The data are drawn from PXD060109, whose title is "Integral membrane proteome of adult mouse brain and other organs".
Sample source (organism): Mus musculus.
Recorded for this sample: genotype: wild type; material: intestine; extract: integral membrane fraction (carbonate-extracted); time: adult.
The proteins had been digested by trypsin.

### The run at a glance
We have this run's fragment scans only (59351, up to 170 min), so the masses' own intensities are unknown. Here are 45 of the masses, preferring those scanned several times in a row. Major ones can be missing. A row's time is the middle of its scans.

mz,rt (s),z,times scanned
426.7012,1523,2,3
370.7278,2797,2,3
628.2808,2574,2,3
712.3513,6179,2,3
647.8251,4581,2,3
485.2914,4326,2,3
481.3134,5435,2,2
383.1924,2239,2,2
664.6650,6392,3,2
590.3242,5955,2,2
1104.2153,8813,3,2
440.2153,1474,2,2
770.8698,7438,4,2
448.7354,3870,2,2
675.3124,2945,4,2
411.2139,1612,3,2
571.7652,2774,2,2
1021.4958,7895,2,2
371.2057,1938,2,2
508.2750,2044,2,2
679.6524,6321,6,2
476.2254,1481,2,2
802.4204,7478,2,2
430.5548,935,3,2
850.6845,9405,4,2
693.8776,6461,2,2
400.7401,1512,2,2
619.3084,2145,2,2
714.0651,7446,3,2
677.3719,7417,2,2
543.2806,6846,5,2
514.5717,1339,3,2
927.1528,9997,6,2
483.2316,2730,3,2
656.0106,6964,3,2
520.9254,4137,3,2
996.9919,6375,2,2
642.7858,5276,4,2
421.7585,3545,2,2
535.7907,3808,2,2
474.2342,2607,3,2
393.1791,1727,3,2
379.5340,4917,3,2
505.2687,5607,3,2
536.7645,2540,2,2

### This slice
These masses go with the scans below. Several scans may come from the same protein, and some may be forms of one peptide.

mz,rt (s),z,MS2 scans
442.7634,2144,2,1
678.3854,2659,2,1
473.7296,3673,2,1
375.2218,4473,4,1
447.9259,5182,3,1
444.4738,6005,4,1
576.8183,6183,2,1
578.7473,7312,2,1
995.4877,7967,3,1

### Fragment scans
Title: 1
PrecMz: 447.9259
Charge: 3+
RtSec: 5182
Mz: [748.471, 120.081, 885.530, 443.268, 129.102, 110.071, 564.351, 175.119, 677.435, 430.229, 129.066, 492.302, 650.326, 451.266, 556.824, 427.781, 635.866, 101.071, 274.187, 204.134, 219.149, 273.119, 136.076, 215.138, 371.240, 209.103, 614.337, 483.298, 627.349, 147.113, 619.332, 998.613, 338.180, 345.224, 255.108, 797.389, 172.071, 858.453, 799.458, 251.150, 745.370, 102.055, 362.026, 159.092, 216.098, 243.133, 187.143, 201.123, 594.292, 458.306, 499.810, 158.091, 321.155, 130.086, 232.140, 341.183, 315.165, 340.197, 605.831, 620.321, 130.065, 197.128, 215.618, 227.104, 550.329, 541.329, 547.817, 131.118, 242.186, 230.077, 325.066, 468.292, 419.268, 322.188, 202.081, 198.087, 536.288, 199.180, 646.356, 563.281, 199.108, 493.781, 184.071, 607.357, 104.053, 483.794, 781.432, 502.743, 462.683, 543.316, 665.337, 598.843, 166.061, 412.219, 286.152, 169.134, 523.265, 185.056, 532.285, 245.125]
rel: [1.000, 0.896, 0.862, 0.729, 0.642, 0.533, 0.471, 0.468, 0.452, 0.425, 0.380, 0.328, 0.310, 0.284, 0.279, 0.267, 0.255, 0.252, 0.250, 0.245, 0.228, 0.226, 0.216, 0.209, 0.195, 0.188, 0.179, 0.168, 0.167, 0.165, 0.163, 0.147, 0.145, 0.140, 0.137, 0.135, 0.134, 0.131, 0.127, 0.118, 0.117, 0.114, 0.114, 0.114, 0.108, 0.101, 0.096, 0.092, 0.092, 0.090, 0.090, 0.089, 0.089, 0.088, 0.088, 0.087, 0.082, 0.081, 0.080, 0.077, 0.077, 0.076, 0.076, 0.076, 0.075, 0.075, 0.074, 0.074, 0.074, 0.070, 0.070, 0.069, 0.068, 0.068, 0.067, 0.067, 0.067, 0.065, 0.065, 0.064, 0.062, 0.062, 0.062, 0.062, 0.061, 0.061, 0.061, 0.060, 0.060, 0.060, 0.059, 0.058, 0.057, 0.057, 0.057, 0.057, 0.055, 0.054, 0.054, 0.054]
Fragment ions:
  175.119 y1 +R
  338.180 y2 +Y
  451.266 y3 +L
  564.351 y4 +L
  677.435 y5 +I
  748.471 y6 +A
  885.530 y7 +H
  443.268 y7(2+)
  998.613 y8 +I
  499.810 y8(2+)
  550.329 y9(2+) +T
  607.357 y10(2+) +N
  635.866 y11(2+) +G
  129.066 b2 +AG
  665.337 b7
  158.091 y1-NH3
  321.155 y2-NH3
  541.329 y9-H2O(2+)
  598.843 y10-NH3(2+)
  627.349 y11-NH3(2+)
  101.071 a2
  172.071 internal GN
  187.143 internal TI-CO
  197.128 internal TI-H2O
  198.087 internal NT-H2O
  209.103 internal HA
  215.138 internal TI
  216.098 internal NT
  251.150 internal IH
  255.108 internal GNT-H2O
  273.119 internal GNT
  322.188 internal IHA
  110.071 imm. H
  136.076 imm. Y
Matches:
- AGNTIHAILLYR (confident)
From: Carnitine O-palmitoyltransferase 1, liver isoform (Cpt1a, P97742)

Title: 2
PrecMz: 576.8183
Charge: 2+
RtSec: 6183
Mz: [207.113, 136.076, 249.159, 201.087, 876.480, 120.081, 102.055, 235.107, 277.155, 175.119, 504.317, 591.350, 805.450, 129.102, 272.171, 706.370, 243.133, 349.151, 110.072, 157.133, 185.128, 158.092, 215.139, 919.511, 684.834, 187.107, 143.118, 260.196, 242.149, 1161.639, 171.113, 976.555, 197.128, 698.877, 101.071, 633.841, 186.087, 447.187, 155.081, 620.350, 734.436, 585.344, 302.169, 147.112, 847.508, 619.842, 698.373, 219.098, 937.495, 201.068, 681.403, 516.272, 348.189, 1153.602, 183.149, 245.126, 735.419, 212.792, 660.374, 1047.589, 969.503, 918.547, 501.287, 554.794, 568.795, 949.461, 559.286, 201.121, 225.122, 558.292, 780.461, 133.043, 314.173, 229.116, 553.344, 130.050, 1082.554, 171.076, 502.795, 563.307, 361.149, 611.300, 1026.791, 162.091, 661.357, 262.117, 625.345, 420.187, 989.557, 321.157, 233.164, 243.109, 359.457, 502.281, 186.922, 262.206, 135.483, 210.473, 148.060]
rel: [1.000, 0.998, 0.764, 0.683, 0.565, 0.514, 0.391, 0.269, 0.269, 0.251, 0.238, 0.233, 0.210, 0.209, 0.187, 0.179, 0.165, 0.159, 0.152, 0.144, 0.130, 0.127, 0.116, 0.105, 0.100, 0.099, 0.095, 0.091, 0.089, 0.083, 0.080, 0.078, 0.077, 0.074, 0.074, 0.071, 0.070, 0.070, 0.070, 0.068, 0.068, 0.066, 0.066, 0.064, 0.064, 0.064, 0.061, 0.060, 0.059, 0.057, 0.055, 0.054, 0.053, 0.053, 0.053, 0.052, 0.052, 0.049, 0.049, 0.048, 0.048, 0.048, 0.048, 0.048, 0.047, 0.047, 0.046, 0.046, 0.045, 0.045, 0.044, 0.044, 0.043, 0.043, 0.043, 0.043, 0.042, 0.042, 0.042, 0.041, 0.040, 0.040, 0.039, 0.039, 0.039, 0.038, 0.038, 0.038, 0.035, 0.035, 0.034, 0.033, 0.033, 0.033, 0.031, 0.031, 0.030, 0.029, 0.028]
Fragment ions:
  147.112 y1 +K
  260.196 y2 +L
  504.317 y4 +PF
  591.350 y5 +S
  706.370 y6 +D
  805.450 y7 +V
  876.480 y8 +A
  989.557 y9 +L
  277.155 b2 +YL
  348.189 b3 +A
  129.102 y1-H2O
  249.159 a2
  447.187 internal DSPF
  120.081 imm. F
  136.076 imm. Y
Matches:
- YLAVDSPFLK (confident)
From: Carnitine O-palmitoyltransferase 1, liver isoform (Cpt1a, P97742)

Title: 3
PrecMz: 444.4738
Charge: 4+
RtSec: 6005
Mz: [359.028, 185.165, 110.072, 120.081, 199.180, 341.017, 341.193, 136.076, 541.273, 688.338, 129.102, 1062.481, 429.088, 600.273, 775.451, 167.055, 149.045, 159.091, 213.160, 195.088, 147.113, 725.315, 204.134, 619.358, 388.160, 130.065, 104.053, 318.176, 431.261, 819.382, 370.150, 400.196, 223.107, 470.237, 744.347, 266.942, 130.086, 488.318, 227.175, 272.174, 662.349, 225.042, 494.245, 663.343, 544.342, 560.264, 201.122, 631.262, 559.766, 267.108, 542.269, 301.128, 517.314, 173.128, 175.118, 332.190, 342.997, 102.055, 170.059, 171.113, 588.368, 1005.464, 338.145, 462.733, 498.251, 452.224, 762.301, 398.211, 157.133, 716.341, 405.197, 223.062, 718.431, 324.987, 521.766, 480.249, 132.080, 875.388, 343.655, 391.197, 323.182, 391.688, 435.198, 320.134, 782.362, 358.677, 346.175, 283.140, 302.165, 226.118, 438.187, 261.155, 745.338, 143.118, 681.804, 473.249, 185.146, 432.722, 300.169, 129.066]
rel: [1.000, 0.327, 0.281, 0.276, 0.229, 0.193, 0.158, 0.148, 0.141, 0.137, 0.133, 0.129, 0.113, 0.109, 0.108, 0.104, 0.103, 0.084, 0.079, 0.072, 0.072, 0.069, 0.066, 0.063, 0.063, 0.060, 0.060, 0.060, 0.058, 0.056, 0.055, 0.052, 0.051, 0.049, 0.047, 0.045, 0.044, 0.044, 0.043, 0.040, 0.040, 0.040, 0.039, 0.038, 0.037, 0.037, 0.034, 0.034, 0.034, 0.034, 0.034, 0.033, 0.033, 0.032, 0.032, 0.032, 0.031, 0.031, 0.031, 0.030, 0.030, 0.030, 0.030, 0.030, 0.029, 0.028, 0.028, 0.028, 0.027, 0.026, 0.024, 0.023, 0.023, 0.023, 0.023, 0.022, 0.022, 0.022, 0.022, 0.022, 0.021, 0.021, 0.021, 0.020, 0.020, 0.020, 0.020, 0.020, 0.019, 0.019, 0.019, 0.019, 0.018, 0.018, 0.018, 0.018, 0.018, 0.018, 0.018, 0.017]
Fragment ions:
  147.113 y1 +K
  204.134 y2 +G
  341.193 y3 +H
  470.237 y4 +E
  541.273 y5 +A
  688.338 y6 +F
  819.382 y7 +M
  1005.464 y8 +W
  1062.481 y9 +G
  600.273 y10(2+) +H
  681.804 y11(2+) +Y
  725.315 y12(2+) +S
  213.160 b2 +VL
  129.102 y1-H2O
  130.086 y1-NH3
  323.182 y3-H2O
  452.224 y4-H2O
  185.165 a2
  320.134 internal AEH-H2O
  338.145 internal AEH
  370.150 internal SYH-H2O
  388.160 internal SYH
  102.055 imm. E
  104.053 imm. M
  110.072 imm. H
  120.081 imm. F
  136.076 imm. Y
  159.091 imm. W
Matches:
- VLLSYHGWMFAEHGK (confident)
From: Carnitine O-palmitoyltransferase 1, liver isoform (Cpt1a, P97742)

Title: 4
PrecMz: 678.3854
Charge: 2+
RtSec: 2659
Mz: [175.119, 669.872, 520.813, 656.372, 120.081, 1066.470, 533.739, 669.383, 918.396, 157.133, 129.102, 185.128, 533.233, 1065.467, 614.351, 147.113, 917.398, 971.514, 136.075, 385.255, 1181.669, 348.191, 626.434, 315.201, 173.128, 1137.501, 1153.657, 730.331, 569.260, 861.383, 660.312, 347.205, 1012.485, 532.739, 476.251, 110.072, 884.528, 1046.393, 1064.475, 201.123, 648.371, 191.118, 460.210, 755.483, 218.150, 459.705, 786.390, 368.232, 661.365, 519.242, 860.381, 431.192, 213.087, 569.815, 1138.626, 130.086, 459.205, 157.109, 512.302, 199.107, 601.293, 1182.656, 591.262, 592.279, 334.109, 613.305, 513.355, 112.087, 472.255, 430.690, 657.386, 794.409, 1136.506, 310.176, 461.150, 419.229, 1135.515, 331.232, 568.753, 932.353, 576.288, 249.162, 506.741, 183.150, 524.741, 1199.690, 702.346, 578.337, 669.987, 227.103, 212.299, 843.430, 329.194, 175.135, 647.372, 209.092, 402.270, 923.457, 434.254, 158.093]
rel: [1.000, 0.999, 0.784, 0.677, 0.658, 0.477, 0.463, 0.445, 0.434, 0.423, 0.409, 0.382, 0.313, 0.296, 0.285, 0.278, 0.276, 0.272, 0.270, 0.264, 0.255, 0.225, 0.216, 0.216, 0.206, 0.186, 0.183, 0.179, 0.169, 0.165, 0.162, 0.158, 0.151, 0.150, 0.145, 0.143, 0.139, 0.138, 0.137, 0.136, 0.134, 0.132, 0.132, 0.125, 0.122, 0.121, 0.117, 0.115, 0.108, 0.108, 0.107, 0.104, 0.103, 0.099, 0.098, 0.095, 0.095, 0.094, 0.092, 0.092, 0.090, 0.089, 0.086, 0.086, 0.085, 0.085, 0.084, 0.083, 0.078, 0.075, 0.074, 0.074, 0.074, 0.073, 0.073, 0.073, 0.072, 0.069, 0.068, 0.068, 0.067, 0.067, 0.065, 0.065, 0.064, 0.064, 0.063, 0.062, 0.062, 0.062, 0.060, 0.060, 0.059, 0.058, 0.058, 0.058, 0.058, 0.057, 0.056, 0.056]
Fragment ions:
  175.119 y1 +R
  385.255 y3 +PI
  513.355 y4 +K
  626.434 y5 +L
  755.483 y6 +E
  884.528 y7 +E
  520.813 y8(2+) +R
  578.337 y9(2+) +D
  201.123 b2 +TV
  472.255 b4 +DR
  601.293 b5 +E
  730.331 b6 +E
  843.430 b7 +L
  971.514 b8 +K
  1181.669 b10 +PI
  157.109 y1-H2O
  158.093 y1-NH3
  368.232 y3-NH3
  434.254 y7-NH3(2+)
  512.302 y8-NH3(2+)
  1138.626 y9-NH3
  569.815 y9-NH3(2+)
  173.128 a2
  702.346 a6
  1153.657 a10
  669.383 precursor-H2O(2+)
  669.872 precursor-NH3(2+)
  112.087 imm. R-NH3
Matches:
- TVDREELKPIR (confident)
From: Carnitine O-palmitoyltransferase 1, liver isoform (Cpt1a, P97742)

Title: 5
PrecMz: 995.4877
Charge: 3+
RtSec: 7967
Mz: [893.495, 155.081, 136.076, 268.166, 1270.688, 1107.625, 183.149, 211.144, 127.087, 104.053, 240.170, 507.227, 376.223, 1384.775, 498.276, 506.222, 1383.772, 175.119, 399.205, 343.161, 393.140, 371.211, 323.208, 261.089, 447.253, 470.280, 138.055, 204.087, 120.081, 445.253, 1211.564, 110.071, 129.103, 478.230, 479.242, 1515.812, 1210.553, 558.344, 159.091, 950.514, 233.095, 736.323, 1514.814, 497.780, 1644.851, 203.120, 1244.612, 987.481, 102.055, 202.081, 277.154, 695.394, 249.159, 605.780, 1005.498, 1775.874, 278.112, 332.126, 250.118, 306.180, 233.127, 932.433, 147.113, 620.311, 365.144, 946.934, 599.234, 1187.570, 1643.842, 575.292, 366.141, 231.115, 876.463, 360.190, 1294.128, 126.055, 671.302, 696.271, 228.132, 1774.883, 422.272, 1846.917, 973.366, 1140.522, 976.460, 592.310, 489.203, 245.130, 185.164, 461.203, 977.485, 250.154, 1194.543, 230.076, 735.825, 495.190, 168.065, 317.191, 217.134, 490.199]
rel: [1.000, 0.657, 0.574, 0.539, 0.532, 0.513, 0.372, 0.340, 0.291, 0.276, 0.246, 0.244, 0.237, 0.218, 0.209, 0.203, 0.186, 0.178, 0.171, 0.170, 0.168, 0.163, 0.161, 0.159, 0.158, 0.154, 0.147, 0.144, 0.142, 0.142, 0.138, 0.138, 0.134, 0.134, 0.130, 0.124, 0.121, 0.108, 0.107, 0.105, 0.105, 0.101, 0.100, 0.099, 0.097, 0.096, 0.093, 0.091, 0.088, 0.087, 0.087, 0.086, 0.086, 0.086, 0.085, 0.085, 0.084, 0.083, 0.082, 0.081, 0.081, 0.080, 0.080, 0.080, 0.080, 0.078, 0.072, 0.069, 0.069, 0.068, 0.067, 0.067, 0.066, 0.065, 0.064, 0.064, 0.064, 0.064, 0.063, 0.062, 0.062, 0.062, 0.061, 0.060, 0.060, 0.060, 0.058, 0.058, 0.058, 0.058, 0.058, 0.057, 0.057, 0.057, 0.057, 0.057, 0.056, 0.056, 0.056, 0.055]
Fragment ions:
  175.119 y1 +R
  317.191 y3 +AA
  445.253 y4 +Q
  695.394 y6 +HI
  893.495 y8 +PT
  447.253 y8(2+)
  497.780 y9(2+) +T
  1107.625 y10 +I
  1270.688 y11 +Y
  1383.772 y12 +L
  1514.814 y13 +M
  1643.842 y14 +E
  1774.883 y15 +M
  155.081 b2 +GP
  268.166 b3 +I
  399.205 b4 +M
  498.276 b5 +V
  976.460 b9
  1210.553 b11 +YA
  876.463 y8-NH3
  250.154 b3-H2O
  127.087 a2
  240.170 a3
  371.211 a4
  470.280 a5
  183.149 internal PI-CO
  202.081 internal NS
  203.120 internal MV-CO
  211.144 internal PI
  231.115 internal MV
  233.095 internal ME-CO
  245.130 internal IM
  249.159 internal LY-CO
  250.118 internal NY-CO
  261.089 internal ME
  277.154 internal LY
  278.112 internal NY
  332.126 internal AME
  365.144 internal SNY
  495.190 internal YAME
  102.055 imm. E
  104.053 imm. M
  110.071 imm. H
  136.076 imm. Y
  1211.564 b11+i
  1384.775 y12+i
  1515.812 y13+i
  1644.851 y14+i
  1775.874 y15+i
Matches:
- GPIMVNSNYYAMEMLYITPTHIQAAR (confident)
From: Carnitine O-palmitoyltransferase 1, liver isoform (Cpt1a, P97742)

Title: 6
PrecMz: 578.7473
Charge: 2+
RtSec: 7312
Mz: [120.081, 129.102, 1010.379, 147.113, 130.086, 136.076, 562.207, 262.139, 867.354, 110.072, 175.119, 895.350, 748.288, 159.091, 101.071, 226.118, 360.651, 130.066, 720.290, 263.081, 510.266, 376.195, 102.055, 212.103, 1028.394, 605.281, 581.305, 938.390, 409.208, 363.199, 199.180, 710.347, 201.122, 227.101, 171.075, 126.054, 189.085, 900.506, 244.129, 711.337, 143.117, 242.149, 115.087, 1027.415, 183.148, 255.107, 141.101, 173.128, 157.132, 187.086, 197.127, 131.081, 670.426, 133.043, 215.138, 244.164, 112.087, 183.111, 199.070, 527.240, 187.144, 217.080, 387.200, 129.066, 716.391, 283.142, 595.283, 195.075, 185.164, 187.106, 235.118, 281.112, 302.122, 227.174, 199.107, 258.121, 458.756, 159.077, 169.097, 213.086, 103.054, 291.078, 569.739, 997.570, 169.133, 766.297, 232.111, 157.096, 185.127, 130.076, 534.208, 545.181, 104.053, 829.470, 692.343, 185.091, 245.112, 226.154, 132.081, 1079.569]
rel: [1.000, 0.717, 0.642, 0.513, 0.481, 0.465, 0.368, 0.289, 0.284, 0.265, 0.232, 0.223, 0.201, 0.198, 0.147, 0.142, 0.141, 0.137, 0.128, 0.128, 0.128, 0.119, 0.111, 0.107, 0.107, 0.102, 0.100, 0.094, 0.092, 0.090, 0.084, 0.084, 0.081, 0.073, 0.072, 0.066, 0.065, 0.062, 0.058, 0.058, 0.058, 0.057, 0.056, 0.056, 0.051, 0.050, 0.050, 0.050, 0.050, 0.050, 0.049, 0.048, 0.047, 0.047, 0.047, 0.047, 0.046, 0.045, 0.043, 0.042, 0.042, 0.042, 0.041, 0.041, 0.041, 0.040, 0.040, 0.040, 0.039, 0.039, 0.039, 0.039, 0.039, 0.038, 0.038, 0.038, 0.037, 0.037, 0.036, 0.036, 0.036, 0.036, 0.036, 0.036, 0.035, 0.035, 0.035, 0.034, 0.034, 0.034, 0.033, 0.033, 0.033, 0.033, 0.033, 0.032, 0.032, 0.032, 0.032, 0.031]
Fragment ions:
  147.113 y1 +K
  262.139 y2 +D
  409.208 y3 +F
  595.283 y4 +W
  376.195 y5(2+) +R
  291.078 b2 +C[+39.9949]F
  562.207 b4 +DR
  748.288 b5 +W
  895.350 b6 +F
  1010.379 b7 +D
  129.102 y1-H2O
  130.086 y1-NH3
  244.129 y2-H2O
  245.112 y2-NH3
  545.181 b4-NH3
  263.081 a2
  534.208 a4
  720.290 a5
  867.354 a6
  569.739 precursor-H2O(2+)
  605.281 internal FDRW
  112.087 imm. R-NH3
  120.081 imm. F
  159.091 imm. W
Matches:
- C[+39.9949]FDRWFDK (tentative)
From: Carnitine O-palmitoyltransferase 1, liver isoform (Cpt1a, P97742), if the peptide is right

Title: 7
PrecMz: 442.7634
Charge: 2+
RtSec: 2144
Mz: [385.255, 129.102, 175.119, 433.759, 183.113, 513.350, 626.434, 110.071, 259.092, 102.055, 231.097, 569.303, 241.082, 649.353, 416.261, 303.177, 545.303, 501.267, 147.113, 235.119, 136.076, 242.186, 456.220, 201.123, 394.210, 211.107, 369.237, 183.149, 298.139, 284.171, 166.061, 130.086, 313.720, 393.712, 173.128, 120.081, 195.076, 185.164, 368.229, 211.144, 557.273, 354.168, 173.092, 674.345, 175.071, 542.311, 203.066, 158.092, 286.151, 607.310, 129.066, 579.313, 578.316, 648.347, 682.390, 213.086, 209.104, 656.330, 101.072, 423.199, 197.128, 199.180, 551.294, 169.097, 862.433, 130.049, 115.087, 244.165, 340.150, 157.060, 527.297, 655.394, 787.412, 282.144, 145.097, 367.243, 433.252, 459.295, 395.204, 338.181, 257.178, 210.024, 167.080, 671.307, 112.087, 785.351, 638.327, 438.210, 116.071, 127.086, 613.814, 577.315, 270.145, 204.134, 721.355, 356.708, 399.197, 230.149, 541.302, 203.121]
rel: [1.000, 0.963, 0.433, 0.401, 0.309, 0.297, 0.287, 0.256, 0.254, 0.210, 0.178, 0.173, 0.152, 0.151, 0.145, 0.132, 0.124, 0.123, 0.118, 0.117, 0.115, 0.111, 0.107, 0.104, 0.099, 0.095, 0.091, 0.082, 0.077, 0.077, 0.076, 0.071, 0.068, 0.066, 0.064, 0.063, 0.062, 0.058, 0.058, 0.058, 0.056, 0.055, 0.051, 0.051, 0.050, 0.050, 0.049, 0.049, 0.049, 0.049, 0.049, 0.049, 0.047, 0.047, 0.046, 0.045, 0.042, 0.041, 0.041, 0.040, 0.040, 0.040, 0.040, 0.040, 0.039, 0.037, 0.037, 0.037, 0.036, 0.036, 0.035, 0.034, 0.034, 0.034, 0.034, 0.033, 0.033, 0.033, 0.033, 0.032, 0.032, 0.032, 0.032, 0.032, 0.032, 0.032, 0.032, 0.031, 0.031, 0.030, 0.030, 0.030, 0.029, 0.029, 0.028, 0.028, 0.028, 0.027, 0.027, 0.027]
Relative to scan 4, this peptide measures about 471.24 Da lighter. Shared peaks include that scan's y1, y3, y4 and y5. Moved by the same mass: that scan's b6 to 259.092 (b2 here).
Fragment ions:
  175.119 y1 +R
  385.255 y3 +PI
  513.350 y4 +K
  257.178 y4(2+)
  626.434 y5 +L
  313.720 y5(2+)
  259.092 b2 +EE
  158.092 y1-NH3
  367.243 y3-H2O
  368.229 y3-NH3
  369.237 y6-H2O(2+)
  241.082 b2-H2O
  354.168 b3-H2O
  579.313 b5-H2O
  102.055 a1
  231.097 a2
  433.759 precursor-H2O(2+)
  112.087 imm. R-NH3
Matches:
- EELKPIR (fairly confident)
From: Carnitine O-palmitoyltransferase 1, liver isoform (Cpt1a, P97742)

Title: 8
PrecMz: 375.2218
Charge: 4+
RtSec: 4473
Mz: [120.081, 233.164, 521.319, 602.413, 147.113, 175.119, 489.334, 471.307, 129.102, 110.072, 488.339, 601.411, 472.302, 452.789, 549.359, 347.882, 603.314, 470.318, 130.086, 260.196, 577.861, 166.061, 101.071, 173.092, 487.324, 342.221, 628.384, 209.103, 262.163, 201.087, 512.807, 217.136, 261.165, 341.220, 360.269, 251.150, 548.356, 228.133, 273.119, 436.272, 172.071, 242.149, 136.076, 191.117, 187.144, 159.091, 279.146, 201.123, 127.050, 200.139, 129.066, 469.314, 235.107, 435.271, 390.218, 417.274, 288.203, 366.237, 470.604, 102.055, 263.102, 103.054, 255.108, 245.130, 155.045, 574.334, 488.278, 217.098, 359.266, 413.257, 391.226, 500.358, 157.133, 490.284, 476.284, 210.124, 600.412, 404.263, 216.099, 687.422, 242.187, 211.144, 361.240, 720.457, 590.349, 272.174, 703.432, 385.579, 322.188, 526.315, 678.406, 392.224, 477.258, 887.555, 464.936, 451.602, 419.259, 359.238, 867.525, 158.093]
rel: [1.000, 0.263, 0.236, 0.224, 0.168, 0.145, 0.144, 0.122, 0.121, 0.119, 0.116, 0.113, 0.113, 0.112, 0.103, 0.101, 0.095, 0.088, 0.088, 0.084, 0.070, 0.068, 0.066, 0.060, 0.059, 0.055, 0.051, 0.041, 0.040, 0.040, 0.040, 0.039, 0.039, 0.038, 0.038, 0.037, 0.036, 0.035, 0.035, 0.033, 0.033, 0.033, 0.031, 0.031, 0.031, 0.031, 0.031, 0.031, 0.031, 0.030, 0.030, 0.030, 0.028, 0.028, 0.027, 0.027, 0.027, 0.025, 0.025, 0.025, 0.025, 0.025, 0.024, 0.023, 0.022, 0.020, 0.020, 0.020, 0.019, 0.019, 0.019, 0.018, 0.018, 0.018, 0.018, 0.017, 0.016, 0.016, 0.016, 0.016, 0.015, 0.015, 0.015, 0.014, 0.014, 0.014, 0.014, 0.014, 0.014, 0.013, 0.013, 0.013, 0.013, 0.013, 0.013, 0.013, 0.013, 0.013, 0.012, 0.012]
Relative to scan 1, this peptide measures about 156.10 Da heavier. Recurring here: that scan's b2 and y1. Moved by the same mass, divided by the ion's charge: that scan's y4 to 720.457 (y5 here), y7(2+) to 521.319 (y8(2+) here), y8(2+) to 577.861 (y9(2+) here), y9(2+) to 628.384 (y10(2+) here).
Fragment ions:
  175.119 y1 +R
  720.457 y5
  417.274 y6(2+) +I
  452.789 y7(2+) +A
  521.319 y8(2+) +H
  347.882 y8(3+)
  577.861 y9(2+) +I
  385.579 y9(3+)
  628.384 y10(2+) +T
  419.259 y10(3+)
  476.284 y12(3+) +GN
  129.066 b2 +AG
  158.093 y1-NH3
  477.258 y3-NH3
  512.807 y8-NH3(2+)
  101.071 a2
  255.108 internal GNT-H2O
  273.119 internal GNT
  322.188 internal IHA
  435.271 internal IHAI
  110.072 imm. H
  136.076 imm. Y
Matches:
- AGNTIHAILLYRR (confident)
From: Carnitine O-palmitoyltransferase 1, liver isoform (Cpt1a, P97742)

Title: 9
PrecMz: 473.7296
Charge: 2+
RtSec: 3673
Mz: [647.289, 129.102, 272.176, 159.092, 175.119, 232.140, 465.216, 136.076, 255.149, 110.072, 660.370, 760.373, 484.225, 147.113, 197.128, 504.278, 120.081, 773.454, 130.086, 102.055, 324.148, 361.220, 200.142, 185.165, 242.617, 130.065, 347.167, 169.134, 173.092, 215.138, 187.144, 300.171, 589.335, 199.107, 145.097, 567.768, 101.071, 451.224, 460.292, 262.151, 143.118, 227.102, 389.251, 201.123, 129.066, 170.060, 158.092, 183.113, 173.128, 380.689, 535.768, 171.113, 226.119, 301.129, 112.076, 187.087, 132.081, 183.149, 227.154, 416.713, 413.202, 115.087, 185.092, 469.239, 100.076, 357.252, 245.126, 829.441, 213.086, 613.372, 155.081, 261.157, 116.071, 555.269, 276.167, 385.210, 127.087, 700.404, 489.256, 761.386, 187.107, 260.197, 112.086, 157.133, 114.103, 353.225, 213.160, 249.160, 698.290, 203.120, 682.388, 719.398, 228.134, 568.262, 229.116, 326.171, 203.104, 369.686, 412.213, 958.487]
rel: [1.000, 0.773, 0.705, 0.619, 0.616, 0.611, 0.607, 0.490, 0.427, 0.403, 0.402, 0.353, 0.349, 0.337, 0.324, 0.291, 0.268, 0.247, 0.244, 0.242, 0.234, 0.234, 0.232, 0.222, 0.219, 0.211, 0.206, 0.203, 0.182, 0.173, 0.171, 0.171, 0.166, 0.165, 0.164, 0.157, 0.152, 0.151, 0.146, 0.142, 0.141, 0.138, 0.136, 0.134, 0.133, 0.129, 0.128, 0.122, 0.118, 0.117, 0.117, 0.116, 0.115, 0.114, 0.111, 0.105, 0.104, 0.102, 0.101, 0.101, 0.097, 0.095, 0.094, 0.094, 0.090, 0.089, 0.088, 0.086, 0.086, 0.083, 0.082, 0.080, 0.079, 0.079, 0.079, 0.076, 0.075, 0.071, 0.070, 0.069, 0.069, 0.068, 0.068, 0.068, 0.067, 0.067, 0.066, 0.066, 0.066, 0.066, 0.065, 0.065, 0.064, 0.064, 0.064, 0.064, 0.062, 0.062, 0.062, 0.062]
Fragment ions:
  175.119 y1 +R
  232.140 y2 +G
  347.167 y3 +D
  484.225 y4 +H
  242.617 y4(2+)
  647.289 y5 +Y
  324.148 y5(2+)
  760.373 y6 +L
  380.689 y6(2+)
  300.171 b2 +WL
  158.092 y1-NH3
  272.176 a2
  465.216 precursor-NH3(2+)
  110.072 imm. H
  112.086 imm. R-NH3
  136.076 imm. Y
  159.092 imm. W
Matches:
- WLYHDGR (confident)
From: Carnitine O-palmitoyltransferase 1, liver isoform (Cpt1a, P97742)

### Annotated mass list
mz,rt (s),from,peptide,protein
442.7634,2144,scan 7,EELKPIR,Cpt1a
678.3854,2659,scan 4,TVDREELKPIR,Cpt1a
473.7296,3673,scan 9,WLYHDGR,Cpt1a
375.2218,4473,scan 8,AGNTIHAILLYRR,Cpt1a
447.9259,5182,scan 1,AGNTIHAILLYR,Cpt1a
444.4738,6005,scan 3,VLLSYHGWMFAEHGK,Cpt1a
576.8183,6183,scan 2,YLAVDSPFLK,Cpt1a
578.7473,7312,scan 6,C[+39.9949]FDRWFDK (uncertain),"Cpt1a, if the peptide is right"
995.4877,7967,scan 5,GPIMVNSNYYAMEMLYITPTHIQAAR,Cpt1a

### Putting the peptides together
- Scans 1, 2, 3, 4, 5, 7, 8 and 9: 8 peptides of Carnitine O-palmitoyltransferase 1, liver isoform (Cpt1a, P97742). These scans cover residues 128-142, 246-295, 346-352 and 666-675 of its 773 residues. Scan 6 may belong here too.